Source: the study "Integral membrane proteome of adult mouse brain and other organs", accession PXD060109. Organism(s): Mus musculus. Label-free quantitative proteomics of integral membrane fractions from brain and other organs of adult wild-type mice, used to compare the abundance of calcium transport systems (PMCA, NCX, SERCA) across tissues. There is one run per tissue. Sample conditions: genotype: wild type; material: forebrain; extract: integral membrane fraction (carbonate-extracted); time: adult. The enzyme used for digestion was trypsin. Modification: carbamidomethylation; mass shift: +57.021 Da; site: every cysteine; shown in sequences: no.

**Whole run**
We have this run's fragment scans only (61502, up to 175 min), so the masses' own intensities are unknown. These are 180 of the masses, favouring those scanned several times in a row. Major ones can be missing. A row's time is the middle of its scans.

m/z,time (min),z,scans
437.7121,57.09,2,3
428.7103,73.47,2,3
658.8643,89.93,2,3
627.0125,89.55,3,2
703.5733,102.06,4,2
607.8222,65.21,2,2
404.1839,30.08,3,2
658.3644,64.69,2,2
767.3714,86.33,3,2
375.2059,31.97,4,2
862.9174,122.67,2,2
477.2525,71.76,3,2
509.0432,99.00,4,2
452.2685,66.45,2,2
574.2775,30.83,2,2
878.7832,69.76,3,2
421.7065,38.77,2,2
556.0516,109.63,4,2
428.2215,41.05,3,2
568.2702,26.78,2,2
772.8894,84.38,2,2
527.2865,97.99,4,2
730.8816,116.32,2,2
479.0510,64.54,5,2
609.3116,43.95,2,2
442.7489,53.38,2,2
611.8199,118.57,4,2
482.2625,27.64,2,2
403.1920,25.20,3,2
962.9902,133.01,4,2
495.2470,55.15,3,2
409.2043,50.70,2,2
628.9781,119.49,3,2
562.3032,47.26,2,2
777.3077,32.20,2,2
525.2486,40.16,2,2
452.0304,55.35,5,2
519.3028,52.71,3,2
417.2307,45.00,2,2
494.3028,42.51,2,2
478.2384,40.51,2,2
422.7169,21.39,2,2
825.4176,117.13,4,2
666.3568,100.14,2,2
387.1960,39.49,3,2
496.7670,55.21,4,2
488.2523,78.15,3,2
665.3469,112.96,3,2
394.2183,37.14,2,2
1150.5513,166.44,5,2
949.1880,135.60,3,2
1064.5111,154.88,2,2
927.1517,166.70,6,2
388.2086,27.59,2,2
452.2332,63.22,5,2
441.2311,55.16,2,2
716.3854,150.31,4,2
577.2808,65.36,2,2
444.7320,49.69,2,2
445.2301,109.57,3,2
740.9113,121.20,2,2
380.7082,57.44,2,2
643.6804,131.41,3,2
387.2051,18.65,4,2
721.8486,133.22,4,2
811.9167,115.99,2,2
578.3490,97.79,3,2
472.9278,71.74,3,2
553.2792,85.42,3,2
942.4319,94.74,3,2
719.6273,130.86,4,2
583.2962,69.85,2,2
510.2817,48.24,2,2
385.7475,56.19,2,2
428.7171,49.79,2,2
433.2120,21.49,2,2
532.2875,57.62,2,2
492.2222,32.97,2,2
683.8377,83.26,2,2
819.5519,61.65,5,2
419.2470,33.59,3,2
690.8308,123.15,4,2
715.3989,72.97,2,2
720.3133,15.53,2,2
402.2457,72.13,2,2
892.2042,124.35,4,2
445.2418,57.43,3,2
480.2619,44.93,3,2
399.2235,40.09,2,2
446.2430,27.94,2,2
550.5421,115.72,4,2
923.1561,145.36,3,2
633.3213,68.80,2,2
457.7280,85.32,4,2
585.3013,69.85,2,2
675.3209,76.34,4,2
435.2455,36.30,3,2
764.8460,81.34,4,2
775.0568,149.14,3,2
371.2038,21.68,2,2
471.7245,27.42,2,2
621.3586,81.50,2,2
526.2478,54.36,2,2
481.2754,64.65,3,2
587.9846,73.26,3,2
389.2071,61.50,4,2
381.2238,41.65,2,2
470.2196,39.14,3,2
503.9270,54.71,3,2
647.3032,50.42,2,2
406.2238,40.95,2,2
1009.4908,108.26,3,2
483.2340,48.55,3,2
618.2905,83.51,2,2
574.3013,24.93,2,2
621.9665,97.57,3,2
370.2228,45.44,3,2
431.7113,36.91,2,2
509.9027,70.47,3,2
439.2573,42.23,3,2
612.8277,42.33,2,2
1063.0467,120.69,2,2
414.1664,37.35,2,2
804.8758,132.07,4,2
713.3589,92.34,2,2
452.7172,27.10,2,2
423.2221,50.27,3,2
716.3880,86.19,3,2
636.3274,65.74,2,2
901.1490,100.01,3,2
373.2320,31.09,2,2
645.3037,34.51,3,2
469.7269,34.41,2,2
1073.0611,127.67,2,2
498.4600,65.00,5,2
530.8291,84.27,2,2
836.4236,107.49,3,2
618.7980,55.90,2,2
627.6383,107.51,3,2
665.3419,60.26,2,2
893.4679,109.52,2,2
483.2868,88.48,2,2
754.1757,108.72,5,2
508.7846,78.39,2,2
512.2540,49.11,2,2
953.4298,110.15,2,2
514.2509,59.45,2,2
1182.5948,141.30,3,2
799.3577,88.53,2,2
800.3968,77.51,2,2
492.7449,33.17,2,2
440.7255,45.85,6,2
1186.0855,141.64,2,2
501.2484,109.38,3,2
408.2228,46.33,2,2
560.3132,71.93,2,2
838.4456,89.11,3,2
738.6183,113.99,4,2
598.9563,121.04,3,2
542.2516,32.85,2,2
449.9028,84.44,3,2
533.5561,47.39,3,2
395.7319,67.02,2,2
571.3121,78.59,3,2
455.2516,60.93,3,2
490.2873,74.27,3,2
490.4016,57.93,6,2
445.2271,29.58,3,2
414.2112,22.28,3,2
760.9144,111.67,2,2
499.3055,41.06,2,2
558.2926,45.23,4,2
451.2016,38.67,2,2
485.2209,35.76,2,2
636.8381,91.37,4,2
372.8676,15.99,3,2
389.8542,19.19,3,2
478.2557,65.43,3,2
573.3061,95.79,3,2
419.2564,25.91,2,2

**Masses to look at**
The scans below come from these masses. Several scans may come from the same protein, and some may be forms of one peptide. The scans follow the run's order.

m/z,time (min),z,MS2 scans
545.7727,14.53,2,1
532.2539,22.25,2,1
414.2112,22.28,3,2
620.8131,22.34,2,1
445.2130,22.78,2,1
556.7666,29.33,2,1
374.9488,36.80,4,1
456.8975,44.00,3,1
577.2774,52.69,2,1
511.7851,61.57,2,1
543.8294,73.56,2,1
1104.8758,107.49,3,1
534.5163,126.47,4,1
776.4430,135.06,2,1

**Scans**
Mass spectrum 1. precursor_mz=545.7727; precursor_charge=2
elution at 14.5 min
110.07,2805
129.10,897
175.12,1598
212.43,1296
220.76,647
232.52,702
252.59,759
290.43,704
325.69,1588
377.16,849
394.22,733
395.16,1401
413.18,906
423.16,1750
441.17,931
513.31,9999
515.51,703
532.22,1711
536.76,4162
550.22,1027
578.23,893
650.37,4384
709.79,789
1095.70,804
Annotation:
- imm H, 110.07
- y1, 175.12
- y5²⁺, 325.69
- y6²⁺, 394.22
- a4, 413.18
- b4-H2O, 423.16
- b4, 441.17
- y4, 513.31
- p-H2O²⁺, 536.76
- b5, 578.23
- y5, 650.37
Likeliest peptide: ESSHHPLQR (very high)
Source protein: Protein phosphatase 1 regulatory subunit 29 (Elfn2, Q68FM6)

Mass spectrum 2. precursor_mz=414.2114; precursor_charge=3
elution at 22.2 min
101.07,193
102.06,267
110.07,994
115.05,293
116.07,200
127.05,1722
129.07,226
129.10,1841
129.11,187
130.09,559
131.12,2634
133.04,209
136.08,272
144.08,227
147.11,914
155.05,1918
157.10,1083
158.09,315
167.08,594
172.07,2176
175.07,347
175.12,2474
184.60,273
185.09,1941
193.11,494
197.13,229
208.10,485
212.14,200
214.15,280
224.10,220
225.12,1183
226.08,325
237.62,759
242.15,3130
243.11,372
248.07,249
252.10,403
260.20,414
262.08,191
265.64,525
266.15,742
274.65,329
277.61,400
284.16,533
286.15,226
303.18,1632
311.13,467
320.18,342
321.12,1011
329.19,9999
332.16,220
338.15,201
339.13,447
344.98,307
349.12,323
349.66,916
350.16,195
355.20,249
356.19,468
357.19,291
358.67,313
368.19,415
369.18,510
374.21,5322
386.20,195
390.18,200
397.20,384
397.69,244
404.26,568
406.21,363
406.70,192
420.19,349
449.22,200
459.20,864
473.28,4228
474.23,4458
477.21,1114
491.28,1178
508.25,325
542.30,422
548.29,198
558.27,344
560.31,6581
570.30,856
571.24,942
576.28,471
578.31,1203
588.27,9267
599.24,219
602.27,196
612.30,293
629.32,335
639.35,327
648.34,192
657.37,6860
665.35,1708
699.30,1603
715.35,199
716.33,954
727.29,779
Annotation:
- y1-H2O, 129.10
- y1-NH3, 130.09
- imm C(cam), 133.04
- y1, 147.11
- b2-H2O, 212.14
- y2, 260.20
- b6²⁺, 332.16
- b3, 390.18
- y4, 404.26
- a4, 449.22
- b4-H2O, 459.20
- b4, 477.21
- y5, 491.28
- a5, 548.29
- b5-H2O, 558.27
- b5, 576.28
- y6, 578.31
- y7, 665.35
Likeliest peptide: KTCSVSSSGSIK (very high)
Source protein: Protein phosphatase 1 regulatory subunit 29 (Elfn2, Q68FM6)

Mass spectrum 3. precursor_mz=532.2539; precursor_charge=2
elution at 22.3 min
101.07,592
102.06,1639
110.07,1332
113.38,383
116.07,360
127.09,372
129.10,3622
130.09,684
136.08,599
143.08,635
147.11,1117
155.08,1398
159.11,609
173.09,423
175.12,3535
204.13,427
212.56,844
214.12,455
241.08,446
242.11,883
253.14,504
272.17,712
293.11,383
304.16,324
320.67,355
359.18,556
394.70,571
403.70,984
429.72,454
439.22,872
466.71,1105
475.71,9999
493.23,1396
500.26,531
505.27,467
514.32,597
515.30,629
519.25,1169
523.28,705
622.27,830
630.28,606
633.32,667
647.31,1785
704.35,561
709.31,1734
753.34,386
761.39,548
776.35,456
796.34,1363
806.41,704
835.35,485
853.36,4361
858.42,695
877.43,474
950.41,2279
Annotation:
- imm E, 102.06
- internal PG-CO, 127.09
- internal PG, 155.08
- y1, 175.12
- internal PGS, 242.11
- y10-H2O²⁺, 466.71
- y10²⁺, 475.71
- y5, 493.23
- y6, 622.27
- y7, 709.31
- y8, 796.34
- y9-H2O, 835.35
- y9, 853.36
- y10, 950.41
Likeliest peptide: IPGSSEGSSSR (very high)
Source protein: Kin of IRRE-like protein 2 (Kirrel2, Q7TSU7)

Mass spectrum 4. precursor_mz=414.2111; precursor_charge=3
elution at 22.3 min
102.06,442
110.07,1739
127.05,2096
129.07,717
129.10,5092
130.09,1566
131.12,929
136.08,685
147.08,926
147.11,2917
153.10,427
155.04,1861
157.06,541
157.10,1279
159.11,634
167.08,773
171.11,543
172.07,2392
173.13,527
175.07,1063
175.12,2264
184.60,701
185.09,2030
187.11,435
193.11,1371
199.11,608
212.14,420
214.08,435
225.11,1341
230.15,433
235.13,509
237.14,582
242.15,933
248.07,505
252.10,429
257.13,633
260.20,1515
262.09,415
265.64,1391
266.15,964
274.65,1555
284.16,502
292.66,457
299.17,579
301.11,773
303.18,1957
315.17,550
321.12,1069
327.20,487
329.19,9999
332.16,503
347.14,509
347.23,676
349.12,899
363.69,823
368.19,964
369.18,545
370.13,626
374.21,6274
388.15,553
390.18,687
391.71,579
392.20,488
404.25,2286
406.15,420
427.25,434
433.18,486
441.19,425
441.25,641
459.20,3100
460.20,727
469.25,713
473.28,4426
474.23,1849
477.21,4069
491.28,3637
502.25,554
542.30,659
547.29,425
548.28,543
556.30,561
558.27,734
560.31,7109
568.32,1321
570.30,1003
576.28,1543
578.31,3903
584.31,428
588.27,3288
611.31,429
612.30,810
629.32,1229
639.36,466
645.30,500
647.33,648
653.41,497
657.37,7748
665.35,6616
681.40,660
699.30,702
The same precursor as scan 2 and at about the same time. The peaks in common include that scan's b5, b6²⁺, y1, y2, y4, y5, y6 and y7.
Annotation:
- y1-H2O, 129.10
- y1-NH3, 130.09
- y1, 147.11
- b2-H2O, 212.14
- b2, 230.15
- y5-H2O²⁺, 237.14
- y2, 260.20
- b6²⁺, 332.16
- internal CSV, 347.14
- y3, 347.23
- internal TCS, 349.12
- b3, 390.18
- y4, 404.25
- b4-H2O, 459.20
- b4, 477.21
- y5, 491.28
- a5, 548.28
- b5-H2O, 558.27
- b5, 576.28
- y6, 578.31
- b6-H2O, 645.30
- y7-H2O, 647.33
- y7, 665.35
Likeliest peptide: KTCSVSSSGSIK (very high)
Source protein: Protein phosphatase 1 regulatory subunit 29 (Elfn2, Q68FM6)

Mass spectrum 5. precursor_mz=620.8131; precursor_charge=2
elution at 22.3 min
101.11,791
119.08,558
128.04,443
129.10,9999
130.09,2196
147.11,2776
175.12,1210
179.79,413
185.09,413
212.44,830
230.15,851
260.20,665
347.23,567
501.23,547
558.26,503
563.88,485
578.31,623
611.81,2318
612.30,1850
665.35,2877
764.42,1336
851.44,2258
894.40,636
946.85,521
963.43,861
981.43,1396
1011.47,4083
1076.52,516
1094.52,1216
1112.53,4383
The same neutral mass as scan 4, at another charge and at about the same time. Recurring here: that scan's b2, y1, y2, y3, y6 and y7.
Annotation:
- a1, 101.11
- y1-H2O, 129.10
- y1-NH3, 130.09
- y1, 147.11
- b2, 230.15
- y2, 260.20
- y3, 347.23
- b5-H2O, 558.26
- y6, 578.31
- p-H2O²⁺, 611.81
- p-NH3²⁺, 612.30
- y7, 665.35
- y8, 764.42
- y9, 851.44
- b9, 894.40
- b10-H2O, 963.43
- b10, 981.43
- y10, 1011.47
- b11, 1094.52
- y11, 1112.53
Likeliest peptide: KTCSVSSSGSIK (very high)
Source protein: Protein phosphatase 1 regulatory subunit 29 (Elfn2, Q68FM6)

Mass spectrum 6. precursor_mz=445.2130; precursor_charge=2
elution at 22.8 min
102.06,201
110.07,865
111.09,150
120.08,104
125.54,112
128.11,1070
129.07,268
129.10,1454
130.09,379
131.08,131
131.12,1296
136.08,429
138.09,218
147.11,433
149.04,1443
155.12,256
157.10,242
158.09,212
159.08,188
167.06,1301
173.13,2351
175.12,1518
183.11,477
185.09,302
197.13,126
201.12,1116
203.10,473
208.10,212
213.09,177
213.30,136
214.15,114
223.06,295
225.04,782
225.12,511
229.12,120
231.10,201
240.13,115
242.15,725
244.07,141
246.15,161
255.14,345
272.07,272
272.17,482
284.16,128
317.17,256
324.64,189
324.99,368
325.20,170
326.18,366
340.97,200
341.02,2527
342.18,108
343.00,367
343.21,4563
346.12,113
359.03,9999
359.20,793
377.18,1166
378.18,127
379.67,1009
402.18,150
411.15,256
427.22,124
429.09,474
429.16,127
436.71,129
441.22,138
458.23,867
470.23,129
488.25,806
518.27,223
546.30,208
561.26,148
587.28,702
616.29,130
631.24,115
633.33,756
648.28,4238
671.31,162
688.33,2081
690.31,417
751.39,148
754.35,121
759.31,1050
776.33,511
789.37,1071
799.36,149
Annotation:
- imm E, 102.06
- y1-NH3, 158.09
- y1, 175.12
- a2, 214.15
- b2-NH3, 225.12
- b2, 242.15
- y2-NH3, 255.14
- y2, 272.17
- y5²⁺, 324.64
- y3-NH3, 342.18
- y3, 359.20
- y6-H2O²⁺, 379.67
- b3, 402.18
- y4-H2O, 470.23
- y4, 488.25
- y5-NH3, 631.24
- y5, 648.28
- y6-NH3, 759.31
- y6, 776.33
Likeliest peptide: LQCESPR (very high)
Source protein: Protein phosphatase 1 regulatory subunit 29 (Elfn2, Q68FM6)
Likely co-fragmented peptide: VTTEDPAR, charge 2, m/z 444.72; its peaks: b2 201.12, y2 246.15, y3 343.21, y4 458.23, y5 587.28, y6 688.33, y7 789.37

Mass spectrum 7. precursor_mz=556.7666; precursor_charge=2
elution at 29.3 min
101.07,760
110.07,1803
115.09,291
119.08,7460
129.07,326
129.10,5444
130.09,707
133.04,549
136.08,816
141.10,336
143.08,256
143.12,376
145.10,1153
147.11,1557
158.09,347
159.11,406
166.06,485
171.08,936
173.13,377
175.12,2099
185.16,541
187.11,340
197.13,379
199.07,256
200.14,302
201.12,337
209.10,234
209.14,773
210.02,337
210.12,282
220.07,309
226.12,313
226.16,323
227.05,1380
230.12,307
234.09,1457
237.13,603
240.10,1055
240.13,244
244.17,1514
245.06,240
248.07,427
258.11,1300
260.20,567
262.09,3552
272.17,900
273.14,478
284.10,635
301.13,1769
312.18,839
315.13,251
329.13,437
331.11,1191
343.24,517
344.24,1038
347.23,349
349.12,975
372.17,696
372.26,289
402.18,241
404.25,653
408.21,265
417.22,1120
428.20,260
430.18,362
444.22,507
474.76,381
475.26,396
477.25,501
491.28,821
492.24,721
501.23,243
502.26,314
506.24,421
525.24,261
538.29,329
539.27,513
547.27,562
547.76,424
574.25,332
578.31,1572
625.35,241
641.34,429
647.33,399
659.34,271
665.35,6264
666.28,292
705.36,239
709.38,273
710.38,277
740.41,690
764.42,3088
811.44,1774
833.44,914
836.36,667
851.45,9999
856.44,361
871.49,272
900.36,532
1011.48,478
Compared with scan 4, this peptide measures about 128.09 Da lighter. Shared peaks include that scan's y1, y2, y3, y4, y5, y6 and y7. Moved by the same mass: that scan's b3 to 262.09 (b2 here), b4 to 349.12 (b3 here).
Annotation:
- y1-H2O, 129.10
- y1-NH3, 130.09
- imm C(cam), 133.04
- y1, 147.11
- a2, 234.09
- y2, 260.20
- b2, 262.09
- b3-H2O, 331.11
- y3, 347.23
- b3, 349.12
- y4, 404.25
- y9-H2O²⁺, 417.22
- b4-H2O, 430.18
- y5, 491.28
- y10²⁺, 506.24
- p-H2O²⁺, 547.76
- y6, 578.31
- y7-H2O, 647.33
- y7, 665.35
- y8, 764.42
- y9-H2O, 833.44
- y9, 851.45
- y10, 1011.48
Likeliest peptide: TCSVSSSGSIK (very high)
Source protein: Protein phosphatase 1 regulatory subunit 29 (Elfn2, Q68FM6)

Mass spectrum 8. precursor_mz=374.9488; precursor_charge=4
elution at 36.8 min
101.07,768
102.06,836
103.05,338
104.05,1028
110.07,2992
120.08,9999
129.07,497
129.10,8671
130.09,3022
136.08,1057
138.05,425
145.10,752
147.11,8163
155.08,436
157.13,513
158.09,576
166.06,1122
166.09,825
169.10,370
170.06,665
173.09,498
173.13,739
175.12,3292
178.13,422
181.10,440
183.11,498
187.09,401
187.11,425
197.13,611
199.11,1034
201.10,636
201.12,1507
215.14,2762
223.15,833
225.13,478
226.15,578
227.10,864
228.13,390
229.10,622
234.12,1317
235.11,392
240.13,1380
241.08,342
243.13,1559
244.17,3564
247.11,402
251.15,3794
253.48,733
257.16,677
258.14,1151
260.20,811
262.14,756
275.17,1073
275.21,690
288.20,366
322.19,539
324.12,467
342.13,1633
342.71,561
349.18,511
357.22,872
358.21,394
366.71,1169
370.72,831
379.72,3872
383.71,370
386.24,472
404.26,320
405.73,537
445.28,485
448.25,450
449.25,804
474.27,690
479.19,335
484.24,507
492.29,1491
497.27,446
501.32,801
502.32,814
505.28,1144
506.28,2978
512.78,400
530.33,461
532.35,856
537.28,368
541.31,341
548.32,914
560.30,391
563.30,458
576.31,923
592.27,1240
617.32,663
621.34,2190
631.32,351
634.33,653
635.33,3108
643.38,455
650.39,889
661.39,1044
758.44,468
Annotation:
- imm E, 102.06
- imm H, 110.07
- imm F, 120.08
- y1-H2O, 129.10
- y1-NH3, 130.09
- y1, 147.11
- a2, 223.15
- b2, 251.15
- y6³⁺, 253.48
- y2, 275.21
- y5-H2O²⁺, 322.19
- internal PED-H2O, 324.12
- internal PED, 342.13
- y6-H2O²⁺, 370.72
- y6²⁺, 379.72
- y3-H2O, 386.24
- y3, 404.26
- internal HPED, 479.19
- internal PEKE, 484.24
- y4, 532.35
- b5, 592.27
- y5-H2O, 643.38
- y5, 661.39
- y6, 758.44
Likeliest peptide: LHPEDFPEKEKK (very high)
Source protein: NADH dehydrogenase [ubiquinone] 1 subunit C2 (Ndufc2, Q9CQ54)

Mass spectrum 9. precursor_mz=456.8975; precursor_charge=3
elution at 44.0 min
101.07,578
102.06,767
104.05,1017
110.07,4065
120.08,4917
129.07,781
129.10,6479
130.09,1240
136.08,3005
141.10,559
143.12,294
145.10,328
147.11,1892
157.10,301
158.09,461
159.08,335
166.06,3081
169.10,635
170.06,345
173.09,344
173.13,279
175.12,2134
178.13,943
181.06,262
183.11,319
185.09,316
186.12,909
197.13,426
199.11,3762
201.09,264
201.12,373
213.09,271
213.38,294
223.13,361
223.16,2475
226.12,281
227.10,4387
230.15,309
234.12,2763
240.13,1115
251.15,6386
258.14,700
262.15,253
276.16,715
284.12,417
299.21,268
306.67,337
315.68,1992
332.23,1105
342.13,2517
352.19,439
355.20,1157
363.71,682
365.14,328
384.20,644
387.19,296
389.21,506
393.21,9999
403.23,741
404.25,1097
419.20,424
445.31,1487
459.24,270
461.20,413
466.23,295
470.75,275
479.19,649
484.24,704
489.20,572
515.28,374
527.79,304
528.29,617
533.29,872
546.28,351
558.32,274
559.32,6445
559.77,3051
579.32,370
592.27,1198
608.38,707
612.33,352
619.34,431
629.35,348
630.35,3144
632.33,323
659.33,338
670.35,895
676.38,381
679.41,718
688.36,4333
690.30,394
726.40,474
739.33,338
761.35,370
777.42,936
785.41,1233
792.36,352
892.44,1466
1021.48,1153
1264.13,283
Relative to scan 8, this peptide measures about 128.10 Da lighter. Recurring here: scan 8's b2, b5 and y1. Moved by the same mass, divided by the ion's charge: that scan's y3 to 276.16 (y2 here), y4 to 404.25 (y3 here), y5 to 533.29 (y4 here), y6 to 630.35 (y5 here), y6²⁺ to 315.68 (y5²⁺ here).
Annotation:
- imm E, 102.06
- imm H, 110.07
- imm F, 120.08
- y1-H2O, 129.10
- y1-NH3, 130.09
- y1, 147.11
- a2, 223.16
- b2, 251.15
- y2-H2O, 258.14
- y2, 276.16
- y5-H2O²⁺, 306.67
- y5²⁺, 315.68
- internal PED, 342.13
- internal PEK, 355.20
- internal EKE, 387.19
- y6²⁺, 389.21
- y3, 404.25
- y10³⁺, 419.20
- b4-H2O, 459.24
- internal HPED, 479.19
- internal PEKE, 484.24
- internal PEDF, 489.20
- y4-H2O, 515.28
- y4, 533.29
- y9²⁺, 559.77
- b5, 592.27
- y5-H2O, 612.33
- y5, 630.35
- b6, 739.33
- y6, 777.42
- y7, 892.44
- y8, 1021.48
Likeliest peptide: LHPEDFPEKEK (very high)
Source protein: NADH dehydrogenase [ubiquinone] 1 subunit C2 (Ndufc2, Q9CQ54)
Likely co-fragmented peptide: GAPEGVIDR, charge 2, m/z 457.24; its peaks: b2 129.07, y1 175.12, b3 226.12, y3 403.23, y5 559.32, y6 688.36

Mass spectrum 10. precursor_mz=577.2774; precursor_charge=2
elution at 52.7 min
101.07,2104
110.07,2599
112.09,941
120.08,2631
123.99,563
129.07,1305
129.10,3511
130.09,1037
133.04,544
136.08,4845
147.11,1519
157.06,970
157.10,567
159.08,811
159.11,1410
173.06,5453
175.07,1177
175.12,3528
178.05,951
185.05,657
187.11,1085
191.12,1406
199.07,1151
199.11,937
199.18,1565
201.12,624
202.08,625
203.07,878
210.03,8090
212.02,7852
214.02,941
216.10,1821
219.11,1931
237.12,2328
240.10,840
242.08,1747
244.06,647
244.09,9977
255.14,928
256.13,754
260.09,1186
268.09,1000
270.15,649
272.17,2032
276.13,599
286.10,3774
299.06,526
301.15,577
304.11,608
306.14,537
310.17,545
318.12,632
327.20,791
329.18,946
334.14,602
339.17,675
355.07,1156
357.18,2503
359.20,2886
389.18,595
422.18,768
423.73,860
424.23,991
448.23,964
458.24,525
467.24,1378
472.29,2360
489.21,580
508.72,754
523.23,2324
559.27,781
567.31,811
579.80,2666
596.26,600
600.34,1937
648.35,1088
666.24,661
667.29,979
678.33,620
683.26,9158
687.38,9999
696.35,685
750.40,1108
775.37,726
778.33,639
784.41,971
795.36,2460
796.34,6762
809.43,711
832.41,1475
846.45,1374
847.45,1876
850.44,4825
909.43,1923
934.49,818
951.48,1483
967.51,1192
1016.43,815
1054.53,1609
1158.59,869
Annotation:
- imm Q, 101.07
- imm R-NH3, 112.09
- imm Y, 136.08
- a2, 175.07
- y1, 175.12
- b2-H2O, 185.05
- b2, 203.07
- y2-NH3, 255.14
- y2, 272.17
- b3-H2O, 286.10
- b3, 304.11
- internal SQL, 329.18
- y3, 359.20
- y8-H2O²⁺, 467.24
- y4, 472.29
- y5, 600.34
- y6, 687.38
- b7-NH3, 778.33
- b7, 795.36
- y7, 850.44
- y8, 951.48
Likeliest peptide: DSTYSQLSPR (very high)
Source protein: Protein phosphatase 1 regulatory subunit 29 (Elfn2, Q68FM6)
Likely co-fragmented peptide: DGALICTSCR, charge 2, m/z 576.76; its peaks: b2 173.06, b3 244.09, b4 357.18, y3 422.18, y4 523.23, y5 683.26, y6 796.34, y7 909.43

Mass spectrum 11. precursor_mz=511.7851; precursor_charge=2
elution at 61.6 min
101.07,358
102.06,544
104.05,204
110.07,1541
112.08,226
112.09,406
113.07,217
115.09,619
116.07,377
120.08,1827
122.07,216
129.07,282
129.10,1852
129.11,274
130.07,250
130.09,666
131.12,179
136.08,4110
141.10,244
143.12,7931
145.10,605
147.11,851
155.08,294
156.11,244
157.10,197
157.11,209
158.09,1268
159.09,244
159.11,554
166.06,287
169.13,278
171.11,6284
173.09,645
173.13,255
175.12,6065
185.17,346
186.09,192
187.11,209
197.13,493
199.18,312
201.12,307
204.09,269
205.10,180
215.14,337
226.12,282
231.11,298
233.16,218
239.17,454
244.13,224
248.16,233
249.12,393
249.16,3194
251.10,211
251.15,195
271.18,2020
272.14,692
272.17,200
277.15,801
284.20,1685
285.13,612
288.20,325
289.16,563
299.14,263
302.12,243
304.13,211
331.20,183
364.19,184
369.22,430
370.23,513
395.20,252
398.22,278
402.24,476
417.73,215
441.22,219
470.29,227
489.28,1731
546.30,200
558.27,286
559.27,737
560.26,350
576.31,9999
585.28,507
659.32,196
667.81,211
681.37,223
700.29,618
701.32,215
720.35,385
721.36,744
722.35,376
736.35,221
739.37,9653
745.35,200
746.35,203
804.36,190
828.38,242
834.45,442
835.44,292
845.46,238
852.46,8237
Annotation:
- imm R-NH3, 112.09
- imm R, 129.11
- imm Y, 136.08
- a2, 143.12
- y1-H2O, 157.11
- y1-NH3, 158.09
- b2, 171.11
- internal SL-CO, 173.13
- y1, 175.12
- internal SL, 201.12
- internal LY-CO, 249.16
- internal YS, 251.10
- y2-NH3, 272.14
- internal LY, 277.15
- b3, 284.20
- y2, 289.16
- internal LYS, 364.19
- y3, 402.24
- y7-H2O²⁺, 417.73
- y4, 489.28
- y5, 576.31
- y6-H2O, 721.36
- y6-NH3, 722.35
- y6, 739.37
- y7-H2O, 834.45
- y7, 852.46
Likeliest peptide: AVLYSSLNR (very high)
Source protein: Protein phosphatase 1 regulatory subunit 29 (Elfn2, Q68FM6)

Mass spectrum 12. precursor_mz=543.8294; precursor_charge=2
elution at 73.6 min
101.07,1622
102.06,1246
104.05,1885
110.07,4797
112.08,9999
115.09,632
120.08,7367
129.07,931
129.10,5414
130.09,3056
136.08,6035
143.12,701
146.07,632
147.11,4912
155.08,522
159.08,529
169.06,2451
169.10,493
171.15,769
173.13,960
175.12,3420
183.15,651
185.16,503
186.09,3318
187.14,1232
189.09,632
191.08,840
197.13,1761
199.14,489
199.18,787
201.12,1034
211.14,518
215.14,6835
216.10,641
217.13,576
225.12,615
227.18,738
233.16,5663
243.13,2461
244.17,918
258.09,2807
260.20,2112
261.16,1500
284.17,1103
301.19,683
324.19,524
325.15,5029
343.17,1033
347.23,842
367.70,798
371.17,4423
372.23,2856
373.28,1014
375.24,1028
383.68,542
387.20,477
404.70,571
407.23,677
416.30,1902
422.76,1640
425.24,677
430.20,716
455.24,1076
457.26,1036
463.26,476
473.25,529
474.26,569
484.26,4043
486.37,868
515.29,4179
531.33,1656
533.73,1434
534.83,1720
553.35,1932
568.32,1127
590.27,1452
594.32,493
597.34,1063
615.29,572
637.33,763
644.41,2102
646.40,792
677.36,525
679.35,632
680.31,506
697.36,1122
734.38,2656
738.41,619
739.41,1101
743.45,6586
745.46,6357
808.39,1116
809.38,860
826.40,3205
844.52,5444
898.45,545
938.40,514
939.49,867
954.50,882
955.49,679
Annotation:
- a1, 102.06
- y1, 175.12
- a2, 215.14
- b2-H2O, 225.12
- b2, 243.13
- b3-H2O, 324.19
- y3, 416.30
- y7²⁺, 422.76
- b4-H2O, 425.24
- y4, 531.33
- p-H2O²⁺, 534.83
- y5, 644.41
- y6, 745.46
- y7, 844.52
Likeliest peptide: EIVTLDKLR (high)
Source protein: Protein phosphatase 1 regulatory subunit 29 (Elfn2, Q68FM6)

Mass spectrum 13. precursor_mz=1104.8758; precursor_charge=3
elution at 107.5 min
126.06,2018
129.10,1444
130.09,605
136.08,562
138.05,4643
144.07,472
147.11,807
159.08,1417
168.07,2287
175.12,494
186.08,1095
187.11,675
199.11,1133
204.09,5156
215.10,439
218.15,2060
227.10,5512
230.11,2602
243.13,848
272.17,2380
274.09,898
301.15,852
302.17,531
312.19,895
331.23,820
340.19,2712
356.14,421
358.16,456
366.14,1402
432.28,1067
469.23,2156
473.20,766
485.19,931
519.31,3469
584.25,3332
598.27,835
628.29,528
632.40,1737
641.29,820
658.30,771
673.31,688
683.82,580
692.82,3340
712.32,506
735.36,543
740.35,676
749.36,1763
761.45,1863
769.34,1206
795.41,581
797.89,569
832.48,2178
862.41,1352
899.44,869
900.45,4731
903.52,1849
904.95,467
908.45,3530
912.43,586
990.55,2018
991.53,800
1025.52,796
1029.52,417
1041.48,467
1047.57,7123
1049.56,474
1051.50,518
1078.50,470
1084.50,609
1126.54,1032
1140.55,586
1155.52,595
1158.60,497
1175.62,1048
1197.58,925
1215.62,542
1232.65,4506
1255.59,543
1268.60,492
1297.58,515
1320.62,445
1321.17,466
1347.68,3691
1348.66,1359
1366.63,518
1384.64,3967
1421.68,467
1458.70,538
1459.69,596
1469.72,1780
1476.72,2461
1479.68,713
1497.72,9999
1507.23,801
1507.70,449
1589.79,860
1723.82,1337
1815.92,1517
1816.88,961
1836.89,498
Annotation:
- y1-H2O, 129.10
- y1-NH3, 130.09
- y1, 147.11
- b2, 159.08
- internal PE-CO, 199.11
- y2, 218.15
- internal PE, 227.10
- b3, 230.11
- internal EL, 243.13
- b4, 301.15
- internal IST, 302.17
- y3, 331.23
- internal ELP, 340.19
- internal PEE, 356.14
- internal IEN[+0.9840], 358.16
- y4, 432.28
- internal EELP, 469.23
- b6, 473.20
- internal PEEE, 485.19
- y5, 519.31
- internal PEIEN[+0.9840], 584.25
- internal PEEEL, 598.27
- b13²⁺, 628.29
- y6, 632.40
- b8, 673.31
- b14-H2O²⁺, 683.82
- b14²⁺, 692.82
- b15-H2O²⁺, 740.35
- b15²⁺, 749.36
- y7, 761.45
- y16²⁺, 795.41
- b16²⁺, 797.89
- y8, 832.48
- b17²⁺, 862.41
- y18-H2O²⁺, 899.44
- b10, 900.45
- y9, 903.52
- y18²⁺, 908.45
- y10, 990.55
- y20²⁺, 1029.52
- y11, 1047.57
- b12, 1126.54
- y12-NH3, 1158.60
- y12, 1175.62
- y13-NH3, 1215.62
- y13, 1232.65
- b13, 1255.59
- y14, 1347.68
- b14-H2O, 1366.63
- b14, 1384.64
- y15-H2O, 1458.70
- y15-NH3, 1459.69
- y28-NH3²⁺, 1469.72
- y15, 1476.72
- b15, 1497.72
- y16, 1589.79
- b17, 1723.82
- y18, 1815.92
- b18, 1836.89
Likeliest peptide: TGAAGDSLARPEEELPEIEN[+0.9840]GQGSAAEISTIAK (very high)
Source protein: Protein phosphatase 1 regulatory subunit 29 (Elfn2, Q68FM6)

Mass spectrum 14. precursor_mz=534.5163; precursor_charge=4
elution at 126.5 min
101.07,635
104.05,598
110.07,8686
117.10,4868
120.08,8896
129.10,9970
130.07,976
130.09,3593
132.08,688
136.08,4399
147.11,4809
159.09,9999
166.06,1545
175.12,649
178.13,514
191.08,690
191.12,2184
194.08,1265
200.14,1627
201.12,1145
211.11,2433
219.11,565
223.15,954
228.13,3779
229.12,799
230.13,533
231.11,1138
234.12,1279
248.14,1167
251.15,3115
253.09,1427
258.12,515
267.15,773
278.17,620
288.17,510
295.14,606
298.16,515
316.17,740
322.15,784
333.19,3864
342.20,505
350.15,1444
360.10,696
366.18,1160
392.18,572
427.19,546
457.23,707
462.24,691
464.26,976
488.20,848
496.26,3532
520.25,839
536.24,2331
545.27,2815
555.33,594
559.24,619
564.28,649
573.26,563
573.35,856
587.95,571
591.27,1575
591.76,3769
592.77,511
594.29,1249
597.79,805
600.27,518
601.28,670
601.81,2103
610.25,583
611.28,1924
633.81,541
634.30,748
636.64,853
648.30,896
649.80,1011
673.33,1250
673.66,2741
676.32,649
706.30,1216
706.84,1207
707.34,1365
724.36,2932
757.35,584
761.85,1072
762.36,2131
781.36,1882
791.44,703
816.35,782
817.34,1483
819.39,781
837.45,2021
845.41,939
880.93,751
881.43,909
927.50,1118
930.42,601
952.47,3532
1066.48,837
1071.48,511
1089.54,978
Annotation:
- imm Q, 101.07
- imm H, 110.07
- imm F, 120.08
- y1-H2O, 129.10
- y1-NH3, 130.09
- imm Y, 136.08
- y1, 147.11
- imm W, 159.09
- internal FA-CO, 191.12
- a2, 200.14
- internal DL-CO, 201.12
- b2-NH3, 211.11
- internal FA, 219.11
- internal LH-CO, 223.15
- b2, 228.13
- internal DL, 229.12
- internal LH, 251.15
- internal HD, 253.09
- y2-NH3, 316.17
- internal YW-CO, 322.15
- y2, 333.19
- internal DIL, 342.20
- internal YW, 350.15
- internal DED, 360.10
- internal DLH, 366.18
- internal LDY, 392.18
- internal DILD, 457.23
- internal FAKD, 462.24
- internal KDED, 488.20
- y3, 496.26
- y8²⁺, 545.27
- y9²⁺, 601.81
- y4, 611.28
- y15³⁺, 636.64
- b11²⁺, 649.80
- y5-NH3, 707.34
- y5, 724.36
- y12²⁺, 781.36
- y6, 837.45
- y13²⁺, 845.41
- y14²⁺, 880.93
- y14²⁺ M+1, 881.43
- y7, 952.47
- y8, 1089.54
Likeliest peptide: VQFAKDEDLHDILDYWK (very high)
Source protein: Protein phosphatase 1 regulatory subunit 29 (Elfn2, Q68FM6) (or a close relative)

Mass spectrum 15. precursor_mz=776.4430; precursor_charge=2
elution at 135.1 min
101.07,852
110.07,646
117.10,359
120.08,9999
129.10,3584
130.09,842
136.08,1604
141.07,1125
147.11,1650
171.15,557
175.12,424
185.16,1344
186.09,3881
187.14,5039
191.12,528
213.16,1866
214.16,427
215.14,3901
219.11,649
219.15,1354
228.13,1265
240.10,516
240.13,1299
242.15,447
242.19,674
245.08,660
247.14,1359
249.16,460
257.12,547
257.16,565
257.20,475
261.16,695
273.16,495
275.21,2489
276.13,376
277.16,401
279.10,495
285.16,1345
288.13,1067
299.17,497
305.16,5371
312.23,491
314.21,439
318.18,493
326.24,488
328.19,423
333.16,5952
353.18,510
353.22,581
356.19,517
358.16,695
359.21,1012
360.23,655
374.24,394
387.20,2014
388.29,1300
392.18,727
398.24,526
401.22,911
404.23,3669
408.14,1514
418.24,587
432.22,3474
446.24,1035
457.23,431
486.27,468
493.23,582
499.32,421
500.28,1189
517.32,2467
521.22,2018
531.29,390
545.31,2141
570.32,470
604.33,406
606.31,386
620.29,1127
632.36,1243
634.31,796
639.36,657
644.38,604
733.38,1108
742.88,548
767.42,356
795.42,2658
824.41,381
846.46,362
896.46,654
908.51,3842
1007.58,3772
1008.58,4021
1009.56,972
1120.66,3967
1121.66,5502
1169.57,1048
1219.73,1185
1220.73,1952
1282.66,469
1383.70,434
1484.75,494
Annotation: none made
Likeliest peptide: not identified

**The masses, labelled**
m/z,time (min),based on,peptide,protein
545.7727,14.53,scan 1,ESSHHPLQR,Elfn2
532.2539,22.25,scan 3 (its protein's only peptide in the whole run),IPGSSEGSSSR,Kirrel2 (rests on one peptide)
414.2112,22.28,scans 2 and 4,KTCSVSSSGSIK,Elfn2
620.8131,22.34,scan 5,KTCSVSSSGSIK,Elfn2
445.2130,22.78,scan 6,LQCESPR,Elfn2
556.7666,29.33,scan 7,TCSVSSSGSIK,Elfn2
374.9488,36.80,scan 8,LHPEDFPEKEKK,Ndufc2
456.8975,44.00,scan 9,LHPEDFPEKEK,Ndufc2
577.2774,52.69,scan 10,DSTYSQLSPR,Elfn2
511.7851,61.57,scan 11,AVLYSSLNR,Elfn2
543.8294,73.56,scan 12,EIVTLDKLR,Elfn2
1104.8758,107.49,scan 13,TGAAGDSLARPEEELPEIEN[+0.9840]GQGSAAEISTIAK,Elfn2
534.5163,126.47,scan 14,VQFAKDEDLHDILDYWK,Elfn2 (or a close relative)
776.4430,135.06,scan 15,not assigned,-

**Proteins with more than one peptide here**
- Scans 1, 2, 4, 5, 6, 7, 10, 11, 12, 13 and 14: 9 peptides of Protein phosphatase 1 regulatory subunit 29 (Elfn2, Q68FM6). These scans cover residues 69-77, 213-219, 344-352, 507-539, 611-619, 630-641, 743-752 and 799-815 of its 823 residues. 1 of the peptides could also come from a close relative.
- Scans 8 and 9: 2 peptides of NADH dehydrogenase [ubiquinone] 1 subunit C2 (Ndufc2, Q9CQ54). These scans cover residues 96-107 of its 120 residues.